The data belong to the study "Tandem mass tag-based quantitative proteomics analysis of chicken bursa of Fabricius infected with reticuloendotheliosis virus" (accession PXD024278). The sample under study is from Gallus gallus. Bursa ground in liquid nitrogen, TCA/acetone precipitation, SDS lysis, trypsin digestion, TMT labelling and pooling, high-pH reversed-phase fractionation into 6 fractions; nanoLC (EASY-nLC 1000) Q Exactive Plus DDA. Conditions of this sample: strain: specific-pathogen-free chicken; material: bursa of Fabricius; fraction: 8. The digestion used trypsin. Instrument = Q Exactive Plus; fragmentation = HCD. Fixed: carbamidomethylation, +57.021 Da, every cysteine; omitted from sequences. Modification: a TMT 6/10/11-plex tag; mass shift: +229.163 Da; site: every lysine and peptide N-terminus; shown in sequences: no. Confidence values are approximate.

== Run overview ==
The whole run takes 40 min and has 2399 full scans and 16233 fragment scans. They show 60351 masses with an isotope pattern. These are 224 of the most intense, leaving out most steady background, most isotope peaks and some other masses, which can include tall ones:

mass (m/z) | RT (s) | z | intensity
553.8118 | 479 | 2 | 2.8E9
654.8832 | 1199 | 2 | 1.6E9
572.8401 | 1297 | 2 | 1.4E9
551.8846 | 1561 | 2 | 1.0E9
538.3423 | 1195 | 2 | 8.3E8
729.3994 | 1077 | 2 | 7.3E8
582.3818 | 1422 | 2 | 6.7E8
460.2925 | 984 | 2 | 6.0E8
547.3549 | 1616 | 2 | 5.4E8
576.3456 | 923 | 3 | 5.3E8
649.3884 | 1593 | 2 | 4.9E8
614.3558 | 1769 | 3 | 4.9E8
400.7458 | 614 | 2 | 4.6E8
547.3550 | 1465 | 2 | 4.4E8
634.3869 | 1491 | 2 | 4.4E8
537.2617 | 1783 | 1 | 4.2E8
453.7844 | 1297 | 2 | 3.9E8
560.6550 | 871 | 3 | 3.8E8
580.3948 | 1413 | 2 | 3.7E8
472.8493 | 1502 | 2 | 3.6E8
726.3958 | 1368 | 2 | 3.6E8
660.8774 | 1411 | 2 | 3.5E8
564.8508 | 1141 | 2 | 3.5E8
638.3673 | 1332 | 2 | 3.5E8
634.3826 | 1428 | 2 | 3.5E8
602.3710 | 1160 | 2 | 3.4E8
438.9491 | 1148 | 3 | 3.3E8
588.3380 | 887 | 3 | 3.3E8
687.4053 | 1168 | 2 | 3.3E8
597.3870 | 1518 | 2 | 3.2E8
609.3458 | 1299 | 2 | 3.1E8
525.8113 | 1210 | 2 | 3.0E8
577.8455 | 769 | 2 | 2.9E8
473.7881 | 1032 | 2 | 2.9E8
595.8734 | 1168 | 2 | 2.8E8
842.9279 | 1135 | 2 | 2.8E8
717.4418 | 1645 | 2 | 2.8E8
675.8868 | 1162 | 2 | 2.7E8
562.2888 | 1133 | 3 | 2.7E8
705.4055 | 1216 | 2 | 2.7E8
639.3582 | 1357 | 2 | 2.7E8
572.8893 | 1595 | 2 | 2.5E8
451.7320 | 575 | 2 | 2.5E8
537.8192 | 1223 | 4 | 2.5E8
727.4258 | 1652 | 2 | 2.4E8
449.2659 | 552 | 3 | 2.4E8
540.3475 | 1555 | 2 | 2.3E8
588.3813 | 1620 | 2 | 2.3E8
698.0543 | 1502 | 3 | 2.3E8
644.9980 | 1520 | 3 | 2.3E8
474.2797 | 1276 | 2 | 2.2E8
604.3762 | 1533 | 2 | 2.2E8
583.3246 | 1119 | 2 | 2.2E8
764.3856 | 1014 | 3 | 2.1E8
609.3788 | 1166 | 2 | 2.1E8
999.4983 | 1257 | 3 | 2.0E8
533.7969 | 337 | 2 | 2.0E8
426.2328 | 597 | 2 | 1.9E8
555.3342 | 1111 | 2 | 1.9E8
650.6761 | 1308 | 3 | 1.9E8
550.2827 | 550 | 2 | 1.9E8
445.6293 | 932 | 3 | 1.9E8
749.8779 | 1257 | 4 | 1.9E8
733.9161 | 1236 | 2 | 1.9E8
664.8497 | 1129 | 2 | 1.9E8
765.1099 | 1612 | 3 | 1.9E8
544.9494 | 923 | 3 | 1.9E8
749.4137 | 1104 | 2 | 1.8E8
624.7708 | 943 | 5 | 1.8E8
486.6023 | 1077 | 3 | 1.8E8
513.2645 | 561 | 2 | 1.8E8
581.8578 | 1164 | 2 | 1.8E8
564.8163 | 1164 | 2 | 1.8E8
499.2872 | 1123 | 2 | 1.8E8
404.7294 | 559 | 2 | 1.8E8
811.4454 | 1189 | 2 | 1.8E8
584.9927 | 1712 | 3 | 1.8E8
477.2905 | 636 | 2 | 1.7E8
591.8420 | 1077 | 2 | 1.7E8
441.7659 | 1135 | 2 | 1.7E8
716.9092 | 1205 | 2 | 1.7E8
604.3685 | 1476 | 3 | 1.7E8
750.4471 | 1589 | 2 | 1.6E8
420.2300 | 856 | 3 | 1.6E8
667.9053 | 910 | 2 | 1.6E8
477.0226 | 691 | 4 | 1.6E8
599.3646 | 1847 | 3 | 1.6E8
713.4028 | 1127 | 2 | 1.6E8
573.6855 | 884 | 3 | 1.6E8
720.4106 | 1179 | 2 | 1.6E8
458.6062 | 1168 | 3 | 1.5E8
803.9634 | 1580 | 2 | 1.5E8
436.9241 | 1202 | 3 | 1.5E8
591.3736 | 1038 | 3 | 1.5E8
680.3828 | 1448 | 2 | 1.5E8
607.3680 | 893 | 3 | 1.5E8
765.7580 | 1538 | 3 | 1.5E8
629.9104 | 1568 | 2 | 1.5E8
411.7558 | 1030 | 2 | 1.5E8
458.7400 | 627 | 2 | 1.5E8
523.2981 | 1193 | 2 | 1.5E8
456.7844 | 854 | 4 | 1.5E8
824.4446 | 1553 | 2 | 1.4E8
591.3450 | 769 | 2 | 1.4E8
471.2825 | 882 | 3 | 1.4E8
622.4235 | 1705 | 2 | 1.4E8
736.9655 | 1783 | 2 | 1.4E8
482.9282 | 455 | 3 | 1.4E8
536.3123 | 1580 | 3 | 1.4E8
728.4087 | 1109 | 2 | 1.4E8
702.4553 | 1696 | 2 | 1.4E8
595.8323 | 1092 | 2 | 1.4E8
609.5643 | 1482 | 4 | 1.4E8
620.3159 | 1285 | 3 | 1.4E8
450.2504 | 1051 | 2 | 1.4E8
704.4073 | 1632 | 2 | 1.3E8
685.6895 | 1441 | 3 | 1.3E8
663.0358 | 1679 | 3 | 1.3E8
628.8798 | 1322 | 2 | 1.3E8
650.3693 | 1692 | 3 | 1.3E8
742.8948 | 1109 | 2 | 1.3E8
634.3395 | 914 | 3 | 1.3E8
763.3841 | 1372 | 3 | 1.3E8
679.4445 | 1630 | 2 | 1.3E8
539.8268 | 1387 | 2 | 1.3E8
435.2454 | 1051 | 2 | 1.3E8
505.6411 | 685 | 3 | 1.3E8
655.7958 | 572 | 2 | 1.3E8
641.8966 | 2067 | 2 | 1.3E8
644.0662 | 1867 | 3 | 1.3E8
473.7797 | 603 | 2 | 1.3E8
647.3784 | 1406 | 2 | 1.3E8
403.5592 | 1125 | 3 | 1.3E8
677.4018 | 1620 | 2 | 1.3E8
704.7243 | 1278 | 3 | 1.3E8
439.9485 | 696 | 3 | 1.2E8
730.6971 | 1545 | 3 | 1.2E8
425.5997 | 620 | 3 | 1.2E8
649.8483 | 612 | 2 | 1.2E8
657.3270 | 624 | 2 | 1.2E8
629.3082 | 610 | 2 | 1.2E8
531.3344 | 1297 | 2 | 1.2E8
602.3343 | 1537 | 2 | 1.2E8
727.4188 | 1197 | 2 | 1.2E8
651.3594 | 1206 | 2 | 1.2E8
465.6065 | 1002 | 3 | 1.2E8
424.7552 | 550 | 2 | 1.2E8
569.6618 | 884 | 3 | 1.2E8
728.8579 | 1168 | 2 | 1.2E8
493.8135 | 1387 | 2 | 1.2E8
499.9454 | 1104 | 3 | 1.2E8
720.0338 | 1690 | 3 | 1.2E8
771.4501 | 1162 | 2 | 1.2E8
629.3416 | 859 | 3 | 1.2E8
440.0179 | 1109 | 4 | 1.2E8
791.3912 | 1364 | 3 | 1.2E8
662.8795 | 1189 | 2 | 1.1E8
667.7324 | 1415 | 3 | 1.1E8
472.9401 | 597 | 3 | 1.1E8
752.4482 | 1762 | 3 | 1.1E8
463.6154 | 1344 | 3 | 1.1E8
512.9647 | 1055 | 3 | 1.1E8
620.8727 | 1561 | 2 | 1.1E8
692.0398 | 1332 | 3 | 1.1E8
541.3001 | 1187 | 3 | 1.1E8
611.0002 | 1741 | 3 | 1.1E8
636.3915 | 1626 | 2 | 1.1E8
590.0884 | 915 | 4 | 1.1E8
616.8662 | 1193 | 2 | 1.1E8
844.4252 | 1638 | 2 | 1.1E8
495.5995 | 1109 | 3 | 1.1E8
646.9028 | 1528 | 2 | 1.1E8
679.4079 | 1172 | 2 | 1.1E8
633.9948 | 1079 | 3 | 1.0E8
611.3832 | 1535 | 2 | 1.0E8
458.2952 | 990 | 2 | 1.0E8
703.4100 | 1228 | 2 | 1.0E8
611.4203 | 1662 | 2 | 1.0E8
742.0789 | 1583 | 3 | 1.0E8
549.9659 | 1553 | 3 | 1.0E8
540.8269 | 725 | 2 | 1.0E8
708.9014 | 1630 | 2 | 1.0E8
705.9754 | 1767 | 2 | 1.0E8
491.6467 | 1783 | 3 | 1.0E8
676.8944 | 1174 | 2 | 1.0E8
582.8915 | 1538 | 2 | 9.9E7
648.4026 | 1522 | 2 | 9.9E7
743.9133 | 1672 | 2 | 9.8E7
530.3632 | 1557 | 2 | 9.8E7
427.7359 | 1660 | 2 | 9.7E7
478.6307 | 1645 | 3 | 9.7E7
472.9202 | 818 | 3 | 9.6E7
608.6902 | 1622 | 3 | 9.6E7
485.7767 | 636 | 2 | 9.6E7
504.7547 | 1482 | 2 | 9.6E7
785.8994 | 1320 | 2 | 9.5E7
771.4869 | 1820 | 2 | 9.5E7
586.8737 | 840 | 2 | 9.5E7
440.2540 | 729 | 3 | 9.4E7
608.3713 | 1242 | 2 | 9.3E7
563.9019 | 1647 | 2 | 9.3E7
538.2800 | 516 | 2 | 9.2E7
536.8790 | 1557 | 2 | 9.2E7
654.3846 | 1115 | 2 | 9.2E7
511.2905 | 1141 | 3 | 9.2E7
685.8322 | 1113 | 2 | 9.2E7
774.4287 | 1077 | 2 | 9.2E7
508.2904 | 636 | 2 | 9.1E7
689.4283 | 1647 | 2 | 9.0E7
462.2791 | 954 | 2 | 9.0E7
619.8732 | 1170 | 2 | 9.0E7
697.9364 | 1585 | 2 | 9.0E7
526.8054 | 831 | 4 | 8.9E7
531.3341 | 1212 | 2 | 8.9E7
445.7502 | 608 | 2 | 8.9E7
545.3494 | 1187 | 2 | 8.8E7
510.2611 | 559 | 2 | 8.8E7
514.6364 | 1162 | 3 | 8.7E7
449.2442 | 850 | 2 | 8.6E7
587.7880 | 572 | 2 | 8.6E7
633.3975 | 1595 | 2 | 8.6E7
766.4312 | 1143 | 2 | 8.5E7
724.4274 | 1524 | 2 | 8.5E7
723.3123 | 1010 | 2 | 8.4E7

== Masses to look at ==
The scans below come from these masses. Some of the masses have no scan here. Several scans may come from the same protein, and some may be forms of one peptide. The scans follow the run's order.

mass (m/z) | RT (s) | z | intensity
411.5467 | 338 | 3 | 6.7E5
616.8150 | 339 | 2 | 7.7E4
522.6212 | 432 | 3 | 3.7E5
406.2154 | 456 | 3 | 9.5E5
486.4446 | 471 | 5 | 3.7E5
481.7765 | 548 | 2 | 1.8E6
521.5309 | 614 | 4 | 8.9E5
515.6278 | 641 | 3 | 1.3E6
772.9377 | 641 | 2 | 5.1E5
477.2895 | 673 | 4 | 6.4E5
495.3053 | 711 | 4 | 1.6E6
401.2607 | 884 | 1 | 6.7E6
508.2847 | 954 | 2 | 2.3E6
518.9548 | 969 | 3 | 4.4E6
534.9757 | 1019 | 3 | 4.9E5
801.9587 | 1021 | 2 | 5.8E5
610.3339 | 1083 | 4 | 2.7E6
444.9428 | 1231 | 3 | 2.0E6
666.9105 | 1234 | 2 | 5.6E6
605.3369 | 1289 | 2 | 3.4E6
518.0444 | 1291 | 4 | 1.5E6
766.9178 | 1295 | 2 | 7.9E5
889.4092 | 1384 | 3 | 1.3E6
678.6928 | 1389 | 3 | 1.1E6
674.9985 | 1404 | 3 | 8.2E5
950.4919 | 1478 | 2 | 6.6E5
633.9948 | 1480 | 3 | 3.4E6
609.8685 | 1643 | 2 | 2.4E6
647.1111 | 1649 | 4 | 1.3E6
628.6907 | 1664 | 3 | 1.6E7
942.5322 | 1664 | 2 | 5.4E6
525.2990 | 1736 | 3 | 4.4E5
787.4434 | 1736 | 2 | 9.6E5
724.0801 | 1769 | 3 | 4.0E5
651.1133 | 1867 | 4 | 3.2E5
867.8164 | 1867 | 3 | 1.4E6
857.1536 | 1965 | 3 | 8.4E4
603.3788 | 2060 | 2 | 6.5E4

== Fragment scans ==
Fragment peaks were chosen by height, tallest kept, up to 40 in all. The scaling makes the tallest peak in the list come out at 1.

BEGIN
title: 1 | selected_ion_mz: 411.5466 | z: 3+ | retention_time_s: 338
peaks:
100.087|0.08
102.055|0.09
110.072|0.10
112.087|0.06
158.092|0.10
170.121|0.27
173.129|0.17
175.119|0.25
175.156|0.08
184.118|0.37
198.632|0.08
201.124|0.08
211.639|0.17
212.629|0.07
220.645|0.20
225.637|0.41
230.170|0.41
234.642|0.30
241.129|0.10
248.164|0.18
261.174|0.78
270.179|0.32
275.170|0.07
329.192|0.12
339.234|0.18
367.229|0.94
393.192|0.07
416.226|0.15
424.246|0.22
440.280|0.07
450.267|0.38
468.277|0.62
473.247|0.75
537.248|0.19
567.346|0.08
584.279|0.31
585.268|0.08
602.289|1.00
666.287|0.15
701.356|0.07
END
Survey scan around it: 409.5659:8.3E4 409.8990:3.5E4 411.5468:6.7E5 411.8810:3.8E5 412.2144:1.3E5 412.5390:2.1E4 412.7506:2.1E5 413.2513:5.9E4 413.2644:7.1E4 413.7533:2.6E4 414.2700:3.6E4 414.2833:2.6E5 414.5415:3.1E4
ID: HTVEGSAM[+15.9949]R
ID confidence: confident, 99%
Alternative assignments: none close
Peak assignments: 102.055 imm E, 110.072 imm H, 112.087 imm R-NH3, 158.092 y1-NH3, 173.129 int TV-CO, 175.119 y1, 184.118 b1^2+, 201.124 int TV, 225.637 b2-H2O^2+, 230.170 intact tag, 234.642 b2^2+, 275.170 b3-H2O^2+, 329.192 y3-CH4SO, 339.234 a1, 367.229 b1, 393.192 y3, 416.226 y4-CH4SO, 440.280 a2, 450.267 b2-H2O, 468.277 b2, 473.247 y5-CH4SO, 537.248 y5, 567.346 b3, 602.289 y6-CH4SO, 666.287 y6, 701.356 y7-CH4SO

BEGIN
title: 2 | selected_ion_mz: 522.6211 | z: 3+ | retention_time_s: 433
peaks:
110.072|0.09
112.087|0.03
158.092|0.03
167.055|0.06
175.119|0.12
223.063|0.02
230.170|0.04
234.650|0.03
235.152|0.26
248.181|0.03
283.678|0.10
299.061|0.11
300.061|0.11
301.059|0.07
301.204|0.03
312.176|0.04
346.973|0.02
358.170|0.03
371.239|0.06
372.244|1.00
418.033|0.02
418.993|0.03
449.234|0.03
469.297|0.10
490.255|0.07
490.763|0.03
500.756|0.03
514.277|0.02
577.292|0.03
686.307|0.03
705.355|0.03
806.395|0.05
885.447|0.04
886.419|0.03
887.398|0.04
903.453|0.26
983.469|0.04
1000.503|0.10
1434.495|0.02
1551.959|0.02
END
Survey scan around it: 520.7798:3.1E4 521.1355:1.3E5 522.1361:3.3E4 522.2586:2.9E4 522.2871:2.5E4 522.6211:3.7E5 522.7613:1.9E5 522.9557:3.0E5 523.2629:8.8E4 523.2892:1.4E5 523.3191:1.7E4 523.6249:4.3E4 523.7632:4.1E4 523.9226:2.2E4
ID: AAPPPPTQQHHR
ID confidence: confident, 99%
Alternative assignments: none close
Peak assignments: 110.072 imm H, 112.087 imm R-NH3, 158.092 y1-NH3, 175.119 y1, 230.170 intact tag, 301.204 b1, 312.176 y2, 358.170 int TQQ, 372.244 b2, 449.234 y3, 469.297 b3, 500.756 y8^2+, 577.292 y4, 705.355 y5, 806.395 y6, 885.447 y7-H2O, 886.419 y7-NH3, 903.453 y7, 983.469 y8-NH3, 1000.503 y8

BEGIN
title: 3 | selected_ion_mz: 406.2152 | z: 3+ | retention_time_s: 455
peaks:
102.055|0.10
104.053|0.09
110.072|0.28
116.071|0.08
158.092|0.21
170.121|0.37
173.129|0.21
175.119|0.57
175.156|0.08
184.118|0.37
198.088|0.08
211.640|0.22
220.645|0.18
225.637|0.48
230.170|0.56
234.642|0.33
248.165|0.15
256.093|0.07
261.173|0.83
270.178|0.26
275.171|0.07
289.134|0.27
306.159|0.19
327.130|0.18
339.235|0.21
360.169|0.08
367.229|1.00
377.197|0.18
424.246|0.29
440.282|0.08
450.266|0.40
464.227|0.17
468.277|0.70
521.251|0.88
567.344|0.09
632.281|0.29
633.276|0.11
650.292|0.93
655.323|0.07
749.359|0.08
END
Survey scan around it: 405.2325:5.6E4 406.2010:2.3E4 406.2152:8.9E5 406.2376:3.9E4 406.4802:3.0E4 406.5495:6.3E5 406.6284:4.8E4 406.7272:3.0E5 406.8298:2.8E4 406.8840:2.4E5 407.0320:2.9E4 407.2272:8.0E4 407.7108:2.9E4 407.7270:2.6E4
Relative to scan 1, this peptide measures about 15.99 Da lighter. Shared peaks include that scan's b1, b1^2+, b2, b2^2+, b3 and y1. Moved by the same mass: scan 1's y3 to 377.197, y5 to 521.251, y6 to 650.292.
ID: HTVEGSAMR
ID confidence: confident, 99%
Alternative assignments: none close
Peak assignments: 102.055 imm E, 104.053 imm M, 110.072 imm H, 158.092 y1-NH3, 175.119 y1, 184.118 b1^2+, 225.637 b2-H2O^2+, 230.170 intact tag, 234.642 b2^2+, 275.171 b3-H2O^2+, 289.134 y2-NH3, 306.159 y2, 339.235 a1, 360.169 y3-NH3, 367.229 b1, 377.197 y3, 440.282 a2, 450.266 b2-H2O, 464.227 y4, 468.277 b2, 521.251 y5, 567.344 b3, 632.281 y6-H2O, 650.292 y6, 749.359 y7

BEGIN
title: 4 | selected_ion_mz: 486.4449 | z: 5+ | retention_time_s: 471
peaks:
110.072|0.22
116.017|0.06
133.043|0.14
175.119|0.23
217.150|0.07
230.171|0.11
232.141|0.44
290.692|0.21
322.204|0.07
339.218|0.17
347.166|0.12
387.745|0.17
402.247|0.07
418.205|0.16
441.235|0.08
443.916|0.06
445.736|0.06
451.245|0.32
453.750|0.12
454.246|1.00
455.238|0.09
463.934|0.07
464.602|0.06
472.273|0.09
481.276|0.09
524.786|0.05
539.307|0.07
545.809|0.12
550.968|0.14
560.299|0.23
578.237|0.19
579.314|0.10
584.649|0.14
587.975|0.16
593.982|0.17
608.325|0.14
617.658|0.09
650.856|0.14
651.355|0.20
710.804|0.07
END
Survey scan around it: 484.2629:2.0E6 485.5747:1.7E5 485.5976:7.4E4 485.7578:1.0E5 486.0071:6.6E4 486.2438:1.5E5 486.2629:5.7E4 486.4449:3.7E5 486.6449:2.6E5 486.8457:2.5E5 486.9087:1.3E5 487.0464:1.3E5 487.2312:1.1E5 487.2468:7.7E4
ID: RPPPPPHGCRPAETACADGR
ID confidence: confident, 98%
Alternative assignments: none close
Peak assignments: 110.072 imm H, 133.043 imm C(cam), 175.119 y1, 230.171 intact tag, 232.141 y2, 290.692 b3^2+, 339.218 b4^2+, 347.166 y3, 387.745 b5^2+, 418.205 y4, 560.299 b13^3+, 578.237 y5, 593.982 b14^3+, 617.658 b15^3+, 710.804 y13^2+

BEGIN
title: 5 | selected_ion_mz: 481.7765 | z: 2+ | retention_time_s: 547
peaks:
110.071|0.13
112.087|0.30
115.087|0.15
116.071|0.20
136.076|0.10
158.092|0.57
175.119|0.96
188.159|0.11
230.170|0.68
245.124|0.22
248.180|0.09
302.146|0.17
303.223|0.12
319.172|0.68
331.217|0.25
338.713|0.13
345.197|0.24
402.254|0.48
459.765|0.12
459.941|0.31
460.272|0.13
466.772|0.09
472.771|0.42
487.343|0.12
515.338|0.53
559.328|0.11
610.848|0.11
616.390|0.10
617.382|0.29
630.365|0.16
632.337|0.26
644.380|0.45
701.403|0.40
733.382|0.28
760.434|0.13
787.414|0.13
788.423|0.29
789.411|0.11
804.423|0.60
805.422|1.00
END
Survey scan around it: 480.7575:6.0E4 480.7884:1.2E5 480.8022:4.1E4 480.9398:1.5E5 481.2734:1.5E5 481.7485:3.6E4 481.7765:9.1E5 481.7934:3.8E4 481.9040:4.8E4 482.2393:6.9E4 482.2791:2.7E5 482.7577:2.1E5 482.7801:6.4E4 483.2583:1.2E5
ID: TAIEGSR
ID confidence: likely, 80%
Alternative assignments: none close
Peak assignments: 112.087 imm R-NH3, 158.092 y1-NH3, 175.119 y1, 230.170 intact tag, 245.124 y2-NH3, 302.146 y3-NH3, 303.223 a1, 319.172 y3, 331.217 b1, 402.254 b2, 472.771 p-H2O^2+, 487.343 a3, 515.338 b3, 616.390 a4, 632.337 y6, 644.380 b4, 701.403 b5

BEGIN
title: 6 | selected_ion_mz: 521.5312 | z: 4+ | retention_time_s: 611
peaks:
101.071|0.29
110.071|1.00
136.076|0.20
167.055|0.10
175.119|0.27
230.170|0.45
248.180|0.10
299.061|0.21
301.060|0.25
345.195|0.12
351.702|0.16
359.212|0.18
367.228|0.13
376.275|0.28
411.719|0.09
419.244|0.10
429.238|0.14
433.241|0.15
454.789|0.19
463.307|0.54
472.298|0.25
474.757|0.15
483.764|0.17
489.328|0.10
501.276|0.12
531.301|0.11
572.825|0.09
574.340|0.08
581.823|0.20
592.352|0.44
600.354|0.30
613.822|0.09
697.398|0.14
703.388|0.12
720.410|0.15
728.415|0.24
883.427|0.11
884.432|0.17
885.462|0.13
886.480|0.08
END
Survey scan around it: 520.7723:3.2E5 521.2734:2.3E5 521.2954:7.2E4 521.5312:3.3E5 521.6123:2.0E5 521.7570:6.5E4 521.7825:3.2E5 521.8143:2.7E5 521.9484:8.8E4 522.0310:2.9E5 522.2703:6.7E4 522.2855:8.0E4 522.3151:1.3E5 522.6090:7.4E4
ID: ELQQHTLM[+15.9949]HQESK
ID confidence: confident, 99%
Alternative assignments: none close
Peak assignments: 101.071 imm Q, 110.071 imm H, 230.170 intact tag, 351.702 y4-H2O^2+, 359.212 b1, 376.275 y1, 429.238 y5^2+, 433.241 b5^2+, 463.307 y2, 472.298 b2, 474.757 b6-H2O^2+, 483.764 b6^2+, 531.301 b7-H2O^2+, 574.340 y3-H2O, 592.352 y3, 600.354 b3, 613.822 b8^2+, 703.388 y4-NH3, 720.410 y4, 728.415 b4

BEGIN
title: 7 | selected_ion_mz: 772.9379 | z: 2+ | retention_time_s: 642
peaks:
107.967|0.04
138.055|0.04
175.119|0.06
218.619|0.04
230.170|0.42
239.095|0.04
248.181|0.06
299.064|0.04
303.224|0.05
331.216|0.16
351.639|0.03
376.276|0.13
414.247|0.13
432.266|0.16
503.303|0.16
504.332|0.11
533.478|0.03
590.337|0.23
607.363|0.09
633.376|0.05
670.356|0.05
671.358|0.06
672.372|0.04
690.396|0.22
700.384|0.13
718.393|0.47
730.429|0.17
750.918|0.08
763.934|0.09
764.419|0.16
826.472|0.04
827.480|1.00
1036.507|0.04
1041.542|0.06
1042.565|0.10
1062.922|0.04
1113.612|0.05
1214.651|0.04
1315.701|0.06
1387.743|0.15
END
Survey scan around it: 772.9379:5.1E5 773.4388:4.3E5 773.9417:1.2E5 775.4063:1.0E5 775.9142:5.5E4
ID: TTASQPPEQK
ID confidence: confident, 99%
Alternative assignments: none close
Peak assignments: 230.170 intact tag, 303.224 a1, 331.216 b1, 376.276 y1, 414.247 y5^2+, 432.266 b2, 503.303 b3, 504.332 y2, 590.337 b4, 633.376 y3, 690.396 a5, 700.384 b5-H2O, 718.393 b5, 730.429 y4, 763.934 p-H2O^2+, 764.419 p-NH3^2+, 827.480 y5, 1041.542 b8, 1042.565 y7, 1113.612 y8, 1214.651 y9

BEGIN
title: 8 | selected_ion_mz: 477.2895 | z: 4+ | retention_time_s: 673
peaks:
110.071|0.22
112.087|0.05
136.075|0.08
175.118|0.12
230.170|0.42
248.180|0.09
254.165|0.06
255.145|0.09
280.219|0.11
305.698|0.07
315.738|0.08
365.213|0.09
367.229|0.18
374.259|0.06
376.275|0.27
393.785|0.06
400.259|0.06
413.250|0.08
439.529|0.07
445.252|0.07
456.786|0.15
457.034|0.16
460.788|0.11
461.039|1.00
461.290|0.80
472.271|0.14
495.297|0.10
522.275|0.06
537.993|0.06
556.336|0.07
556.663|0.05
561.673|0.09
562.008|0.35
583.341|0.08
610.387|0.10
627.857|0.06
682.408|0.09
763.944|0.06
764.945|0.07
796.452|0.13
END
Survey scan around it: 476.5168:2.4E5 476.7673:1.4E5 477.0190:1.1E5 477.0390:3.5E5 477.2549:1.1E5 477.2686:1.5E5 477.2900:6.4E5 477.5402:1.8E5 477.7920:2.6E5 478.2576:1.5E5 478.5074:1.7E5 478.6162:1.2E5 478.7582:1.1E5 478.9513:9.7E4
ID: no peptide assigned

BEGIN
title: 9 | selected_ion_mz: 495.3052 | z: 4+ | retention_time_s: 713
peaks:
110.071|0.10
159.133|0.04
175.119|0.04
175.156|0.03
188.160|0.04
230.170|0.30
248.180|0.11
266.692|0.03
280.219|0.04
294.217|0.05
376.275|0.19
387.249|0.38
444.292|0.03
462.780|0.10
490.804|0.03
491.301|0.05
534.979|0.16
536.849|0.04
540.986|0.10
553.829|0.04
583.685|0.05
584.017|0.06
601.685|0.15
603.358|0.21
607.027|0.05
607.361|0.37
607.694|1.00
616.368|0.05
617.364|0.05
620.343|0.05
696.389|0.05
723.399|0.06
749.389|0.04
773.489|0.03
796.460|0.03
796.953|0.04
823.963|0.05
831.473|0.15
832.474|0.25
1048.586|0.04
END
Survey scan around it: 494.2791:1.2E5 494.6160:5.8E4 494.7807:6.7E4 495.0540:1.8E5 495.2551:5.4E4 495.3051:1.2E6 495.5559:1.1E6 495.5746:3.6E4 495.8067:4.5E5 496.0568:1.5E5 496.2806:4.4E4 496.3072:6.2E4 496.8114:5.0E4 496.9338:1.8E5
ID: KADVKEEDK
ID confidence: confident, 99%
Alternative assignments: none close
Peak assignments: 230.170 intact tag, 294.217 b1^2+, 376.275 y1, 387.249 b3^2+, 490.804 p-H2O^4+, 491.301 y2, 534.979 b8^3+, 553.829 y5^2+, 603.358 y6^2+, 620.343 y3, 696.389 y8^2+, 749.389 y4, 773.489 b3

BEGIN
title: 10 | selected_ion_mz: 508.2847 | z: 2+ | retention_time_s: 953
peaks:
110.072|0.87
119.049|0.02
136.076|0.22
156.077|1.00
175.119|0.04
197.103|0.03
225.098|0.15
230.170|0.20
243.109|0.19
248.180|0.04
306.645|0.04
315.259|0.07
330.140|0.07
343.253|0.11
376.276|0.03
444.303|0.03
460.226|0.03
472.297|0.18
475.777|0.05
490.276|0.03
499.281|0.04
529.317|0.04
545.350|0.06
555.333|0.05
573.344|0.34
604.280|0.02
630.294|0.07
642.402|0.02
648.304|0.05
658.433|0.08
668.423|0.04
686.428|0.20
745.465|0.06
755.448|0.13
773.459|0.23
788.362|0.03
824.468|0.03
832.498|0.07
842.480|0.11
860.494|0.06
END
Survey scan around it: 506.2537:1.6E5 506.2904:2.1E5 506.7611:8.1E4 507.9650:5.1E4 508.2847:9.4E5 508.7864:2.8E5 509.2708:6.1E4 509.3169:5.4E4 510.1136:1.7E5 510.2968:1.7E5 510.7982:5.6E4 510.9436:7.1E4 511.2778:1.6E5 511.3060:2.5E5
ID: IETLSSH
ID confidence: confident, 99%
Alternative assignments: none close
Peak assignments: 110.072 imm H, 156.077 y1, 225.098 y2-H2O, 230.170 intact tag, 243.109 y2, 315.259 a1, 330.140 y3, 343.253 b1, 444.303 a2, 472.297 b2, 499.281 p-H2O^2+, 545.350 a3, 555.333 b3-H2O, 573.344 b3, 658.433 a4, 668.423 b4-H2O, 686.428 b4, 745.465 a5, 755.448 b5-H2O, 773.459 b5, 832.498 a6, 842.480 b6-H2O, 860.494 b6

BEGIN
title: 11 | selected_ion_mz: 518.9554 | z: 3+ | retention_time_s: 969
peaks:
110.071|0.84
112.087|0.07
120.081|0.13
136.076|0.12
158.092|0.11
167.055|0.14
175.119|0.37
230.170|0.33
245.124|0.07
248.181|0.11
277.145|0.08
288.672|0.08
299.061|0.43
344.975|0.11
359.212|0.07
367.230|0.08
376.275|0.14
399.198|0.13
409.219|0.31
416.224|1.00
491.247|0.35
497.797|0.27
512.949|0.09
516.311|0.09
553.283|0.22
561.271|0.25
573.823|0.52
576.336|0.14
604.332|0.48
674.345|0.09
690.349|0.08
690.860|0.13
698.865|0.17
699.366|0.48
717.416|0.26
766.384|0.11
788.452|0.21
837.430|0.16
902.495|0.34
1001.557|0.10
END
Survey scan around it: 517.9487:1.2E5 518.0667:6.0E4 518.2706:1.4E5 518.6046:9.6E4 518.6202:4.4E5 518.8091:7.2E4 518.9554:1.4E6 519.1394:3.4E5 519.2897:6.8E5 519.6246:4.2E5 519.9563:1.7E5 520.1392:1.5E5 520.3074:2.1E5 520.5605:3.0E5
ID: SEDIKDFSR
ID confidence: probable, 90%
Alternative assignments: none close
Peak assignments: 112.087 imm R-NH3, 120.081 imm F, 158.092 y1-NH3, 175.119 y1, 230.170 intact tag, 245.124 y2-NH3, 409.219 y3, 497.797 y6^2+, 512.949 p-H2O^3+, 516.311 b5^2+, 561.271 b3, 573.823 b6^2+
Likely also present: TCIIANVHPGSR/3 at m/z 518.62, with 416.224 y4, 491.247 b2, 553.283 y5, 604.332 b3, 717.416 b4, 788.452 b5, 837.430 y8, 902.495 b6, 1001.557 b7

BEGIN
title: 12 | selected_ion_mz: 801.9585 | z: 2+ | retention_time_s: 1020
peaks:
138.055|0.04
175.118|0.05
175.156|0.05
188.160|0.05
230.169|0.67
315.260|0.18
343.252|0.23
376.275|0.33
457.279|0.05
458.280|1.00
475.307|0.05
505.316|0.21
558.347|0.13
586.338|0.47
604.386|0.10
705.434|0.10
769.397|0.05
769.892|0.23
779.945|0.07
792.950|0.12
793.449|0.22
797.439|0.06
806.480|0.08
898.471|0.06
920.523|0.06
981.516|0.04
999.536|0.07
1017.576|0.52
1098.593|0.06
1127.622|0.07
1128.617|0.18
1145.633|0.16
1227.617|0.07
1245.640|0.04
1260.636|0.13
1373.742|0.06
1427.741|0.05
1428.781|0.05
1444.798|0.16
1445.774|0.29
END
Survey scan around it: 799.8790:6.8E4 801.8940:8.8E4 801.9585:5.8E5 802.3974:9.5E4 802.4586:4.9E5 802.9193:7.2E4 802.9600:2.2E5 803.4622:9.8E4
ID: LDQPNTTVEK
ID confidence: confident, 99%
Alternative assignments: none close
Peak assignments: 230.169 intact tag, 315.260 a1, 343.252 b1, 376.275 y1, 458.280 b2, 505.316 y2, 558.347 a3, 586.338 b3, 604.386 y3, 705.434 y4, 792.950 p-H2O^2+, 793.449 p-NH3^2+, 797.439 b5, 806.480 y5, 920.523 y6, 981.516 b7-H2O, 999.536 b7, 1017.576 y7, 1098.593 b8, 1127.622 y8-H2O, 1128.617 y8-NH3, 1145.633 y8

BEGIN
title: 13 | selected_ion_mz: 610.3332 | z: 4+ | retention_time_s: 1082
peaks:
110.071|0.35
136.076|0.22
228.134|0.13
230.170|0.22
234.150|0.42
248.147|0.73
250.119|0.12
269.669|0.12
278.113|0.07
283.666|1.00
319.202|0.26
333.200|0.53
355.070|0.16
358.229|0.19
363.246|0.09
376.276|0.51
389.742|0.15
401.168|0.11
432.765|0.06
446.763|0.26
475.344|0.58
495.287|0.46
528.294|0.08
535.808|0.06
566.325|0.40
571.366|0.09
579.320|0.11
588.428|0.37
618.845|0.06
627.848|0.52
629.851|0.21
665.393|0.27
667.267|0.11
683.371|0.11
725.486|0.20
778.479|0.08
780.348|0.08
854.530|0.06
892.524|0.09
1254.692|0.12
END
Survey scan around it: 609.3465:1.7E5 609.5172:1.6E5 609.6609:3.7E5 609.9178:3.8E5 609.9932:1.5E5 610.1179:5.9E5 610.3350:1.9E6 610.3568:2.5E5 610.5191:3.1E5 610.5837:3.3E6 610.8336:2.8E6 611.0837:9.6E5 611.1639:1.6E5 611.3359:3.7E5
ID: QHAVLNYEPSTDEHLVK
ID confidence: confident, 99%
Alternative assignments: none close
Peak assignments: 110.071 imm H, 136.076 imm Y, 228.134 int LN, 230.170 intact tag, 248.147 b2^2+, 250.119 int NY-CO, 278.113 int NY, 283.666 b3^2+, 333.200 b4^2+, 358.229 b1, 363.246 y4^2+, 376.276 y1, 389.742 b5^2+, 401.168 int PSTD, 446.763 b6^2+, 475.344 y2, 495.287 b2, 528.294 b7^2+, 535.808 y7^2+, 566.325 b3, 579.320 y8^2+, 588.428 y3, 618.845 y9-H2O^2+, 627.848 y9^2+, 665.393 b4, 667.267 int PSTDEH, 725.486 y4, 778.479 b5, 854.530 y5, 892.524 b6, 1254.692 y9

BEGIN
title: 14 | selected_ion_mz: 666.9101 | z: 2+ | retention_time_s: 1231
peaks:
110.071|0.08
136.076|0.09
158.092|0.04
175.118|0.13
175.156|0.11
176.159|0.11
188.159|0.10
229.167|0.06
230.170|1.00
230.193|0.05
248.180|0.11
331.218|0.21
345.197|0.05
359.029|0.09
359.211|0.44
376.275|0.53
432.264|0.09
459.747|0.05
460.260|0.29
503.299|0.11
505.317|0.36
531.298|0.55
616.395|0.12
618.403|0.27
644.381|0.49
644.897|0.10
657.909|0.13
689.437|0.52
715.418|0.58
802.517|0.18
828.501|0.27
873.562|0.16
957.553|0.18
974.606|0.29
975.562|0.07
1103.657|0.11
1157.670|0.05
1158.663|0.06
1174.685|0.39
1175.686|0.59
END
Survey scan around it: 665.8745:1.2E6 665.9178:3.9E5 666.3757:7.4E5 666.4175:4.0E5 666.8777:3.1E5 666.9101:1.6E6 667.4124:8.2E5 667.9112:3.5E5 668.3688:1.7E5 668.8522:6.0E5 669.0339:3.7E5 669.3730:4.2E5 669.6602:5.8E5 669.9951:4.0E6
ID: ETAIAIEK
ID confidence: confident, 99%
Alternative assignments: none close
Peak assignments: 230.170 intact tag, 331.218 a1, 359.211 b1, 376.275 y1, 432.264 a2, 460.260 b2, 503.299 a3, 505.317 y2, 531.298 b3, 618.403 y3, 644.381 b4, 657.909 p-H2O^2+, 689.437 y4, 715.418 b5, 802.517 y5, 828.501 b6, 873.562 y6, 974.606 y7

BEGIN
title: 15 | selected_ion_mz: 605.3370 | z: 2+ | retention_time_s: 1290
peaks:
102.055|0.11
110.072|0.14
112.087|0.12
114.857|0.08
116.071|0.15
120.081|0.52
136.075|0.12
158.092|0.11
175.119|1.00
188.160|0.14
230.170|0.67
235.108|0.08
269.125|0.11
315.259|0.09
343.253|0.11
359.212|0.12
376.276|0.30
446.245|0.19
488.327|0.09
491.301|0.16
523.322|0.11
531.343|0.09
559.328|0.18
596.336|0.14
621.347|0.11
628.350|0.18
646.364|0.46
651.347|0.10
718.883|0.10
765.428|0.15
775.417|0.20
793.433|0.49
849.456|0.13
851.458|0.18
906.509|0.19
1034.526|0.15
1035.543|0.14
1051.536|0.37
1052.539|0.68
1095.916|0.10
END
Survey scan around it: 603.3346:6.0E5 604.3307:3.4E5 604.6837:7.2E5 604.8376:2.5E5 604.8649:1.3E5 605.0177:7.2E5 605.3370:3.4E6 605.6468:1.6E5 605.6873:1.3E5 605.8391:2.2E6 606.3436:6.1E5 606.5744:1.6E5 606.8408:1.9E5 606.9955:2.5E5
ID: ESISFIER
ID confidence: probable, 95%
Alternative assignments: none close
Peak assignments: 102.055 imm E, 112.087 imm R-NH3, 120.081 imm F, 158.092 y1-NH3, 175.119 y1, 230.170 intact tag, 235.108 int SF, 359.212 b1, 446.245 b2, 531.343 a3, 559.328 b3, 596.336 p-H2O^2+, 628.350 b4-H2O, 646.364 b4, 651.347 y5, 775.417 b5-H2O, 793.433 b5, 851.458 y7, 906.509 b6, 1035.543 b7

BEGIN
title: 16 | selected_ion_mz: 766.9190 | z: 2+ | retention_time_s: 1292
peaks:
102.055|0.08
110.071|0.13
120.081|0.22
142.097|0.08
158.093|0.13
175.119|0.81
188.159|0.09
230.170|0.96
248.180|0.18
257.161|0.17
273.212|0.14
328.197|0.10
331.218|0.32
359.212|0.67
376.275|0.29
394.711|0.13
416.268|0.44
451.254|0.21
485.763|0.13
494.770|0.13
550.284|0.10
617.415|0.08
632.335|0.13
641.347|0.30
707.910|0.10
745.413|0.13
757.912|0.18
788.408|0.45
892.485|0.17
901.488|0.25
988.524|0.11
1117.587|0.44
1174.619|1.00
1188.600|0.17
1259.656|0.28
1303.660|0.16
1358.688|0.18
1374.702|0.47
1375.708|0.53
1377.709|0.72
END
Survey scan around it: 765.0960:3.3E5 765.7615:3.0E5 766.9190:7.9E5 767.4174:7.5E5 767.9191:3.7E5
ID: EGPQFISEAAVR
ID confidence: confident, 99%
Alternative assignments: none close
Peak assignments: 102.055 imm E, 120.081 imm F, 158.093 y1-NH3, 175.119 y1, 230.170 intact tag, 257.161 y2-NH3, 328.197 y3-NH3, 331.218 a1, 359.212 b1, 416.268 y4, 632.335 y6, 641.347 b4, 745.413 y7, 757.912 p-H2O^2+, 788.408 b5, 892.485 y8, 901.488 b6, 988.524 b7, 1117.587 b8, 1174.619 y11, 1188.600 b9, 1259.656 b10

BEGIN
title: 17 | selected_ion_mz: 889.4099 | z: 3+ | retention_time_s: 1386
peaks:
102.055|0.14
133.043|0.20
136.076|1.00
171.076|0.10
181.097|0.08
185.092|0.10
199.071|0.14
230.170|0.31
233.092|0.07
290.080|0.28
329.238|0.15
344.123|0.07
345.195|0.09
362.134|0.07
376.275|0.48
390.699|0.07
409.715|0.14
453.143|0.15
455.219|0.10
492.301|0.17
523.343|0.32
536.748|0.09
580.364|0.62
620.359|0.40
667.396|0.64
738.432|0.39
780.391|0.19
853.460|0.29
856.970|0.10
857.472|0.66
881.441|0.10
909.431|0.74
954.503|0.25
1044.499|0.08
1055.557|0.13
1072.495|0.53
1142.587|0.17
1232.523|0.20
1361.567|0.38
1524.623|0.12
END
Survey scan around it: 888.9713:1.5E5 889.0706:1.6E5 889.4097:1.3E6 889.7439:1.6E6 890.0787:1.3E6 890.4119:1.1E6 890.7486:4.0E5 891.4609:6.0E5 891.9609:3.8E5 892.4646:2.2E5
ID: VYQCEYCEYSTTDASGFK
ID confidence: confident, 99%
Alternative assignments: none close
Peak assignments: 102.055 imm E, 133.043 imm C(cam), 136.076 imm Y, 230.170 intact tag, 290.080 int CE, 329.238 b1, 376.275 y1, 453.143 int CEY, 492.301 b2, 523.343 y2, 580.364 y3, 620.359 b3, 667.396 y4, 738.432 y5, 780.391 b4, 853.460 y6, 881.441 a5, 909.431 b5, 954.503 y7, 1044.499 a6, 1055.557 y8, 1072.495 b6, 1142.587 y9, 1232.523 b7, 1361.567 b8, 1524.623 b9

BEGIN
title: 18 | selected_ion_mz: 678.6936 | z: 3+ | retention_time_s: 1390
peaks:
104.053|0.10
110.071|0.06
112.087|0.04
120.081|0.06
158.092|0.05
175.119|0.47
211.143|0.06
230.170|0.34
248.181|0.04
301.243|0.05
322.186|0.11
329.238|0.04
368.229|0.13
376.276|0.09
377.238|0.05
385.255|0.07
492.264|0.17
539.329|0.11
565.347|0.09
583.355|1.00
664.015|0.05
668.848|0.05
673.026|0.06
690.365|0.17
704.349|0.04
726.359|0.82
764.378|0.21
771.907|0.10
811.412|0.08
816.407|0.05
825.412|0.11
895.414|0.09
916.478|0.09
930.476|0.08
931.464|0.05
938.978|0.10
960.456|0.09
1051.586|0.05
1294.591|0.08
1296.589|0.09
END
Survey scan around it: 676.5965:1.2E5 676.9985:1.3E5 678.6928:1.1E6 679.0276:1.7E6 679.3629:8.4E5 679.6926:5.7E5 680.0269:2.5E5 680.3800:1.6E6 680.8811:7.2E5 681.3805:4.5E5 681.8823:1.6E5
ID: FDAGSGMATIRDPTPLR
ID confidence: confident, 99%
Alternative assignments: none close
Peak assignments: 104.053 imm M, 112.087 imm R-NH3, 120.081 imm F, 158.092 y1-NH3, 175.119 y1, 211.143 int PL, 230.170 intact tag, 368.229 y3-NH3, 377.238 b1, 385.255 y3, 492.264 b2, 565.347 y5-H2O, 583.355 y5, 668.848 b11^2+, 726.359 b12^2+, 764.378 b6, 771.907 y15^2+, 816.407 b14-H2O^2+, 825.412 b14^2+, 895.414 b7, 930.476 b16^2+, 1051.586 y9-NH3

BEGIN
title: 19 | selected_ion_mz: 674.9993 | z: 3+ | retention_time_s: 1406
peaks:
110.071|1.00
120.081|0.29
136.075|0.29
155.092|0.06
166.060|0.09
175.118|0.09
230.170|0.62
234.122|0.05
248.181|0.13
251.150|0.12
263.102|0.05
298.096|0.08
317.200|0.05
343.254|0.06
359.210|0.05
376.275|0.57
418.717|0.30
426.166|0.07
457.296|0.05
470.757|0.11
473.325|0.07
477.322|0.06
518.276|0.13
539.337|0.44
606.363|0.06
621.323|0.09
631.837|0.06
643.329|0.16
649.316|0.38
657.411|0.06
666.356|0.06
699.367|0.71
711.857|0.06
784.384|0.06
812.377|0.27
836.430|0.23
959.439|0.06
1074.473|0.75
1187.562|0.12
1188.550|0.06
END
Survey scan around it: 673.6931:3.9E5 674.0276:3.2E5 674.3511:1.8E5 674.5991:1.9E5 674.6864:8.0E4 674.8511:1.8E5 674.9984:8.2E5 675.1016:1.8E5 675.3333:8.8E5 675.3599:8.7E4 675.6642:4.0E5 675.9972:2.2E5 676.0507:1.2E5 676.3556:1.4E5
ID: SGSGMYFDIHCYK
ID confidence: confident, 99%
Alternative assignments: none close
Peak assignments: 110.071 imm H, 120.081 imm F, 136.075 imm Y, 230.170 intact tag, 251.150 int IH, 263.102 int FD, 298.096 int HC, 317.200 b1, 376.275 y1, 418.717 y4^2+, 426.166 int YFD, 518.276 b4, 539.337 y2, 621.323 a5, 649.316 b5, 699.367 y3, 784.384 a6, 812.377 b6, 836.430 y4, 959.439 b7, 1074.473 b8, 1187.562 b9

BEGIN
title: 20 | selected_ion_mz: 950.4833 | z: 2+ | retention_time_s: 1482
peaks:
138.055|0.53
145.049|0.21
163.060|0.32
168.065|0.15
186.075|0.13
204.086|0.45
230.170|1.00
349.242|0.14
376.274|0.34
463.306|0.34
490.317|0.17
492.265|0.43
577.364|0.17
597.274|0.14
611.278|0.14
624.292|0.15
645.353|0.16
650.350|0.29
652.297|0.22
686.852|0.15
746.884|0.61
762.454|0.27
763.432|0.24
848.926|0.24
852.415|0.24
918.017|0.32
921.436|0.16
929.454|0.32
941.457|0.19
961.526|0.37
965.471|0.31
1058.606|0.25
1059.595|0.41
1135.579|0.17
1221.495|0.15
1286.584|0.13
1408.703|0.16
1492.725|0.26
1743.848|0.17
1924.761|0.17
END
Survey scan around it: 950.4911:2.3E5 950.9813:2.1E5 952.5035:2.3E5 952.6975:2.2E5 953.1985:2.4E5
ID: FDCLSSPTICNK
ID confidence: probable, 90%
Alternative assignments: none close
Peak assignments: 230.170 intact tag, 349.242 a1, 376.274 y1, 490.317 y2, 492.265 b2, 624.292 a3, 650.350 y3, 652.297 b3, 763.432 y4, 852.415 b5, 921.436 b6-H2O, 961.526 y6, 1135.579 y8, 1408.703 y10

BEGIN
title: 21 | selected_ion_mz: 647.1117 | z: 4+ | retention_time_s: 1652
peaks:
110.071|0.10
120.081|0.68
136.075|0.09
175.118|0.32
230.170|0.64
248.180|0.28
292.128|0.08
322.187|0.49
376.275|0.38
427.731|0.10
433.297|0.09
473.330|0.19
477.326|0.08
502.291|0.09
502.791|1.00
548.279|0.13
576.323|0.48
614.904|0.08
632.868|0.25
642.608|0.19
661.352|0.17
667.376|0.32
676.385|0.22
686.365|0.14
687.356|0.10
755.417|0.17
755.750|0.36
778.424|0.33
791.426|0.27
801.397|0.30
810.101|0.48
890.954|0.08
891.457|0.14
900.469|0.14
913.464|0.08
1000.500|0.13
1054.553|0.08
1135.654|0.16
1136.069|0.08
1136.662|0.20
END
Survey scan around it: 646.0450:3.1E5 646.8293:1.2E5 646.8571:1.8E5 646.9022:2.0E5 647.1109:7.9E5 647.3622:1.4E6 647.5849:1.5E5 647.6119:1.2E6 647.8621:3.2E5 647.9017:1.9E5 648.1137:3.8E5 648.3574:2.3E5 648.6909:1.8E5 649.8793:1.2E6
ID: KSSGADFISFGLVGGRPEFR
ID confidence: probable, 90%
Alternative assignments: none close
Peak assignments: 120.081 imm F, 175.118 y1, 230.170 intact tag, 292.128 int SFG, 322.187 y2, 502.791 b6^2+, 548.279 y4, 576.323 b7^2+, 632.868 b8^2+, 642.608 p-H2O^4+, 661.352 y12^2+, 667.376 b9-H2O^2+, 676.385 b9^2+, 686.365 y5-H2O, 687.356 y5-NH3, 755.417 b18^3+, 755.750 b18^3+ M+1, 778.424 b11^2+, 791.426 y14^2+, 801.397 y7-NH3, 900.469 y8-NH3

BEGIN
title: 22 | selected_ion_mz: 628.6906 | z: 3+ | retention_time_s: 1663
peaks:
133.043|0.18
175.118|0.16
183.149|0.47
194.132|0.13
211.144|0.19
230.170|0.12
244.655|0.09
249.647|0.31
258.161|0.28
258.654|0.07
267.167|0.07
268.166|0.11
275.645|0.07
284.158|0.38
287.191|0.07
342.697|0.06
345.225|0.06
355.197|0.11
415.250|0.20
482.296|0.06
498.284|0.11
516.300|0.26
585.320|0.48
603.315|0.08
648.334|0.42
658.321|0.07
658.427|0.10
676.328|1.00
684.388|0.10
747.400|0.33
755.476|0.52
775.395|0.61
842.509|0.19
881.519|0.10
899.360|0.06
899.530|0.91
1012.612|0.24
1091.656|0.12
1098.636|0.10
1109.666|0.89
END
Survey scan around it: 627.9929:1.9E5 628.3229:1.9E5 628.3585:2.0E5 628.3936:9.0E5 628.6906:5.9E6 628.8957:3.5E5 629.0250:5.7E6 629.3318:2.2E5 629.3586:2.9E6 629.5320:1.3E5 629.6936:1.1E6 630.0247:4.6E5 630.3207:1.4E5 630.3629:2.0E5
ID: GQTCVPLGSPSLLAVR
ID confidence: confident, 99%
Alternative assignments: none close
Peak assignments: 133.043 imm C(cam), 175.118 y1, 183.149 int PL-CO, 211.144 int PL, 230.170 intact tag, 268.166 int PLG, 287.191 b1, 345.225 y3, 355.197 int PLGS, 415.250 b2, 482.296 int PSLLA, 498.284 b3-H2O, 516.300 b3, 648.334 a4, 658.321 b4-H2O, 658.427 y6, 676.328 b4, 747.400 a5, 755.476 y7, 775.395 b5, 842.509 y8, 881.519 y9-H2O, 899.530 y9, 1012.612 y10, 1091.656 y11-H2O, 1109.666 y11

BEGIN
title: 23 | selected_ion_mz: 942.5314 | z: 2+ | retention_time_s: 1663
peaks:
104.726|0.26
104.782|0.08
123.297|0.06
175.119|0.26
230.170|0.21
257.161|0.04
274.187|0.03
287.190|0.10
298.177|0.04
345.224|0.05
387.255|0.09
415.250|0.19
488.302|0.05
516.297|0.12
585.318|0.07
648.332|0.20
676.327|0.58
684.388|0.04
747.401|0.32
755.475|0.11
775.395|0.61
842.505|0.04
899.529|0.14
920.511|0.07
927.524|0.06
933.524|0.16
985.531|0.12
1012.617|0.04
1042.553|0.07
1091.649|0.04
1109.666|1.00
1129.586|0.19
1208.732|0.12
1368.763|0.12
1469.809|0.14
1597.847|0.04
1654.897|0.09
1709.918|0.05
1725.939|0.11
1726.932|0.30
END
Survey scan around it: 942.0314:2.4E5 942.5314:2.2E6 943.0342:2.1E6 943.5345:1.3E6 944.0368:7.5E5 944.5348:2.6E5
The same neutral mass as scan 22, in a different charge state and at about the same time. Shared peaks include that scan's b5, y1, y3, y7, y8, y9, y10 and y11.
ID: GQTCVPLGSPSLLAVR
ID confidence: confident, 99%
Alternative assignments: none close
Peak assignments: 175.119 y1, 230.170 intact tag, 257.161 y2-NH3, 274.187 y2, 287.190 b1, 298.177 int PSL, 345.224 y3, 387.255 a2, 415.250 b2, 488.302 a3, 516.297 b3, 648.332 a4, 676.327 b4, 747.401 a5, 755.475 y7, 775.395 b5, 842.505 y8, 899.529 y9, 933.524 p-H2O^2+, 985.531 b7, 1012.617 y10, 1042.553 b8, 1091.649 y11-H2O, 1109.666 y11, 1129.586 b9, 1208.732 y12, 1368.763 y13, 1469.809 y14

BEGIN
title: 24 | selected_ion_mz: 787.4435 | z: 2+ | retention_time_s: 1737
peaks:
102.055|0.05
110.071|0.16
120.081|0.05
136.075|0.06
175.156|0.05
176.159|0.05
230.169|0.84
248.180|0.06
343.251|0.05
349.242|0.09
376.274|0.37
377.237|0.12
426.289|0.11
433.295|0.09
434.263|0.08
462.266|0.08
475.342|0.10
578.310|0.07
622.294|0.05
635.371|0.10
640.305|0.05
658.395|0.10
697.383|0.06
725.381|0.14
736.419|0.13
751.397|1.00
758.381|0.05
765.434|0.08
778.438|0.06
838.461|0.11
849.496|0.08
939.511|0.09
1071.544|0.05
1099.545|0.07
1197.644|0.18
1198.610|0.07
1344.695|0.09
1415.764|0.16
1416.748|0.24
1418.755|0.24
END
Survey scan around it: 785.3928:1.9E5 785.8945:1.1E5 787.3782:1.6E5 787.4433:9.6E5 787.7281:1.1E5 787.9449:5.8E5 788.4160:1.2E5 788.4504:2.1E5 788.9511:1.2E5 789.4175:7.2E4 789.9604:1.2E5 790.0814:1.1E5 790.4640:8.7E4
ID: FGGSFLTCVK
ID confidence: confident, 99%
Alternative assignments: none close
Peak assignments: 120.081 imm F, 230.169 intact tag, 349.242 a1, 376.274 y1, 377.237 b1, 434.263 b2, 475.342 y2, 578.310 b4, 635.371 y3, 697.383 a5, 725.381 b5, 736.419 y4, 778.438 p-H2O^2+, 838.461 b6, 849.496 y5, 939.511 b7, 1071.544 a8, 1099.545 b8, 1197.644 y9, 1198.610 b9

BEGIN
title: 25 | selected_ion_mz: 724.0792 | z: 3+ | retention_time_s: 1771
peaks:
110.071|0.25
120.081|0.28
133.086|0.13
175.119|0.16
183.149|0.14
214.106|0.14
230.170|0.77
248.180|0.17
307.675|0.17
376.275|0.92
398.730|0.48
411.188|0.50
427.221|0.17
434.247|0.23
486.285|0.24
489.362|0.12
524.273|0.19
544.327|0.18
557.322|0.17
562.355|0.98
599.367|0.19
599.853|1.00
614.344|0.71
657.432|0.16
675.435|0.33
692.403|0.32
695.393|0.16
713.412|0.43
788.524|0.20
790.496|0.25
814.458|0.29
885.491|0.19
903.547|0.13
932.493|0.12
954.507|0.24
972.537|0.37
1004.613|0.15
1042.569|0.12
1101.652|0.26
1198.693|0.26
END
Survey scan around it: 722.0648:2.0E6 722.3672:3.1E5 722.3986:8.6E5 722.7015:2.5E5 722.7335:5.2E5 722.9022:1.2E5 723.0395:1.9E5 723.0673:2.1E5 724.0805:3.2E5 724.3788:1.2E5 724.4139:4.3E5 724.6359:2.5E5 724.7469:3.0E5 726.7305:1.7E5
ID: AANAGVTASPPTDLIWK
ID confidence: confident, 99%
Alternative assignments: none close
Peak assignments: 230.170 intact tag, 376.275 y1, 411.188 int PPTD, 486.285 b3, 524.273 int PPTDL, 557.322 b4, 562.355 y2, 599.853 y8^2+, 614.344 b5, 675.435 y3, 695.393 b6-H2O, 713.412 b6, 788.524 y4, 814.458 b7, 885.491 b8, 903.547 y5, 954.507 b9-H2O, 972.537 b9, 1101.652 y7, 1198.693 y8

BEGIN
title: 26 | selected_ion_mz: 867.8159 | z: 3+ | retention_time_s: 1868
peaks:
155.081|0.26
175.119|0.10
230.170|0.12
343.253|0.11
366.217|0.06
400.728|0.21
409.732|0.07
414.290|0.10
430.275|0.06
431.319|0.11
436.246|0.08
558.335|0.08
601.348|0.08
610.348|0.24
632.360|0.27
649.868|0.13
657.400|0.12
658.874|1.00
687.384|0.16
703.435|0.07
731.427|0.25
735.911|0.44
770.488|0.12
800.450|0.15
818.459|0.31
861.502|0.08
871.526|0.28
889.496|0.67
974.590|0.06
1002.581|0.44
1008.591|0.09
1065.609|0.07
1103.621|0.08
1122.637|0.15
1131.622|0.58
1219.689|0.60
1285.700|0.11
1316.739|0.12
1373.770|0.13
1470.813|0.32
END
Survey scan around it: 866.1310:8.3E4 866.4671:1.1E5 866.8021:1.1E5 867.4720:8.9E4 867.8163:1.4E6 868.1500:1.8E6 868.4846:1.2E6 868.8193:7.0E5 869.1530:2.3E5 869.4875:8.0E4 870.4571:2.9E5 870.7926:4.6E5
ID: LAW[+31.9898]VSALEPGPPGGHTLVQALAR
ID confidence: probable, 90%
Alternative assignments: none close
Peak assignments: 155.081 int PG, 175.119 y1, 230.170 intact tag, 343.253 b1, 414.290 b2, 430.275 y4, 558.335 y5, 601.348 y12-H2O^2+, 610.348 y12^2+, 632.360 b3, 649.868 y13-H2O^2+, 657.400 y6, 658.874 y13^2+, 687.384 y14^2+, 703.435 a4, 731.427 b4, 735.911 y15^2+, 770.488 y7, 800.450 b5-H2O, 818.459 b5, 861.502 a6, 871.526 y8, 889.496 b6, 974.590 a7, 1002.581 b7, 1008.591 y9, 1065.609 y10, 1103.621 a8, 1122.637 y11, 1131.622 b8, 1219.689 y12, 1285.700 b10, 1316.739 y13, 1373.770 y14, 1470.813 y15

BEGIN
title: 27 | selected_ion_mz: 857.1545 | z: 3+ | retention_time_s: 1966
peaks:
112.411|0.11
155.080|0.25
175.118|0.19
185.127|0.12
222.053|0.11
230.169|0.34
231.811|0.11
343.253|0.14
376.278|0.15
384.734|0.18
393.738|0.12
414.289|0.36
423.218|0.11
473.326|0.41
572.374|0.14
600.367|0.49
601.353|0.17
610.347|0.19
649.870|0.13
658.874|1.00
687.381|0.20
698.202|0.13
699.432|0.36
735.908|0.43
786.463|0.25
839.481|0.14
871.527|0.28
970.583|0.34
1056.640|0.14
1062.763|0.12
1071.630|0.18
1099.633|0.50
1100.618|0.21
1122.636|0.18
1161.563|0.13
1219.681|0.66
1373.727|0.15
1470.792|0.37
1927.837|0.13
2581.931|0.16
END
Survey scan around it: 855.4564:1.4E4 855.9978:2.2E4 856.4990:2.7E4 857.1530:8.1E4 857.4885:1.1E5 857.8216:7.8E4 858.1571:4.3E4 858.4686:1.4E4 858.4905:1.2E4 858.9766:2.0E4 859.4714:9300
Against scan 26, this peptide measures about 31.98 Da lighter. The peaks in common include that scan's y8, y11, y12, y12^2+, y13^2+, y14^2+, y15 and y15^2+. Shifted by that mass: that scan's b3 to 600.367, b4 to 699.432, b5 to 786.463, b7 to 970.583, b8 to 1099.633.
ID: LAWVSALEPGPPGGHTLVQALAR
ID confidence: confident, 99%
Alternative assignments: none close
Peak assignments: 155.080 int PG, 175.118 y1, 185.127 int AL, 230.169 intact tag, 343.253 b1, 414.289 b2, 572.374 a3, 600.367 b3, 610.347 y12^2+, 649.870 y13-H2O^2+, 658.874 y13^2+, 687.381 y14^2+, 699.432 b4, 735.908 y15^2+, 786.463 b5, 839.481 b6-H2O, 871.527 y8, 970.583 b7, 1071.630 a8, 1099.633 b8, 1122.636 y11, 1219.681 y12, 1470.792 y15

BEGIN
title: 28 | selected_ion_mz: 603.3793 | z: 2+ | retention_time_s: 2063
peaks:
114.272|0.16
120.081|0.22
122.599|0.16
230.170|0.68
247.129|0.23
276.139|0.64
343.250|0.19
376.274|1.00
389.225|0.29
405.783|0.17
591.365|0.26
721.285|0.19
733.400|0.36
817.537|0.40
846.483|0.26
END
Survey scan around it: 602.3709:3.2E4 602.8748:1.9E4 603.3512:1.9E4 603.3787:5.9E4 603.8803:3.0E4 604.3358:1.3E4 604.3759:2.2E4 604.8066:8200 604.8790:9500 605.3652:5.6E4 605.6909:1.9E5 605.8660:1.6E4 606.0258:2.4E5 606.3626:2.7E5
ID: unidentified

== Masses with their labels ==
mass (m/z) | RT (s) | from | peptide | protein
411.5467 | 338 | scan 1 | HTVEGSAM[+15.9949]R | FAM83H
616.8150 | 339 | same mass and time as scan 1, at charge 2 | HTVEGSAM[+15.9949]R | FAM83H
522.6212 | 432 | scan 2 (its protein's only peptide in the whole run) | AAPPPPTQQHHR | FCHSD2 (rests on one peptide)
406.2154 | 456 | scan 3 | HTVEGSAMR | FAM83H
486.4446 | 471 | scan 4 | RPPPPPHGCRPAETACADGR | HSPG2
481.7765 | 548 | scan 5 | TAIEGSR (uncertain) | HSPG2, if the peptide is right
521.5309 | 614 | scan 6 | ELQQHTLM[+15.9949]HQESK | ZFX
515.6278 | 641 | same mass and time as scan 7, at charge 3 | TTASQPPEQK | SCAF4
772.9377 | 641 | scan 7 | TTASQPPEQK | SCAF4
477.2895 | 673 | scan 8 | unlabelled | -
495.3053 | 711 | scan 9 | KADVKEEDK | HDAC2
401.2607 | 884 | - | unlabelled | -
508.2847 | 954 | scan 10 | IETLSSH | LMNB1
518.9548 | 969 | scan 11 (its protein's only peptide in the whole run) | SEDIKDFSR | ADAM17 (rests on one peptide)
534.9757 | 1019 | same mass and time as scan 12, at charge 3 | LDQPNTTVEK | FAM83H
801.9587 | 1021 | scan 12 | LDQPNTTVEK | FAM83H
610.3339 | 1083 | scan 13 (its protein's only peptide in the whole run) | QHAVLNYEPSTDEHLVK | FHA domain-containing protein (A0A8V0Y6A0) (rests on one peptide)
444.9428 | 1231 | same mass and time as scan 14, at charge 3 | ETAIAIEK | FIST C-domain domain-containing protein (Q5ZLD9)
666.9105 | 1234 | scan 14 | ETAIAIEK | FIST C-domain domain-containing protein (Q5ZLD9)
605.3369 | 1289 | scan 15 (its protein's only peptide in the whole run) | ESISFIER | ARSH (rests on one peptide)
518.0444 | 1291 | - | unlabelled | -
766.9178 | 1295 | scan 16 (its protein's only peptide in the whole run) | EGPQFISEAAVR | EMC6 (rests on one peptide)
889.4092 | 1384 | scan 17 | VYQCEYCEYSTTDASGFK | ZFX
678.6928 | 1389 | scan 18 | FDAGSGMATIRDPTPLR | HSPG2
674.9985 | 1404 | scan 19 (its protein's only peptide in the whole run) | SGSGMYFDIHCYK | IL18 (rests on one peptide)
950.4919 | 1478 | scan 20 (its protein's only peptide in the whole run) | FDCLSSPTICNK | DNAJC10 (rests on one peptide)
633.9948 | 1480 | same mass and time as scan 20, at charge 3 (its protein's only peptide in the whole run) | FDCLSSPTICNK | DNAJC10 (rests on one peptide)
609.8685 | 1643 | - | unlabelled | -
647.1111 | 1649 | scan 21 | KSSGADFISFGLVGGRPEFR | HSPG2
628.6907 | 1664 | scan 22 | GQTCVPLGSPSLLAVR | HSPG2
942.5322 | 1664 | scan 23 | GQTCVPLGSPSLLAVR | HSPG2
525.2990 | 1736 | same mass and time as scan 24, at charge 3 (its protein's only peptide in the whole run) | FGGSFLTCVK | QNG1 (rests on one peptide)
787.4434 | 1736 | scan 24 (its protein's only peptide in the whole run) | FGGSFLTCVK | QNG1 (rests on one peptide)
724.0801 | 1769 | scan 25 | AANAGVTASPPTDLIWK | LMNB1
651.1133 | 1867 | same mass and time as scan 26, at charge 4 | LAW[+31.9898]VSALEPGPPGGHTLVQALAR | FIST C-domain domain-containing protein (Q5ZLD9)
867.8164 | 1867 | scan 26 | LAW[+31.9898]VSALEPGPPGGHTLVQALAR | FIST C-domain domain-containing protein (Q5ZLD9)
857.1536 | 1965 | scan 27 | LAWVSALEPGPPGGHTLVQALAR | FIST C-domain domain-containing protein (Q5ZLD9)
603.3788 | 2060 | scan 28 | unlabelled | -

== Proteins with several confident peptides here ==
- Scans 1, 3 and 12: 2 peptides of Family with sequence similarity 83 member H (FAM83H, A0A1D5PUM9). These scans cover residues 350-358 and 678-687 of its 1133 residues.
- Scans 4, 18, 21, 22 and 23: 4 peptides of Basement membrane-specific heparan sulfate proteoglycan core protein (HSPG2, A0A8V0Z3S9). These scans cover residues 265-284, 1647-1662 and 3502-3538 of its 4167 residues. Scan 5 may belong here too.
- Scans 6 and 17: 2 peptides of Zinc finger protein X-linked (ZFX, F1NQX8). These scans cover residues 608-620 and 735-752 of its 794 residues.
- Scans 10 and 25: 2 peptides of Lamin-B1 (LMNB1, P14731). These scans cover residues 299-305 and 499-515 of its 584 residues.
- Scans 14, 26 and 27: 2 peptides of FIST C-domain domain-containing protein (RCJMB04_6j20, Q5ZLD9). These scans cover residues 54-76 and 116-123 of its 393 residues.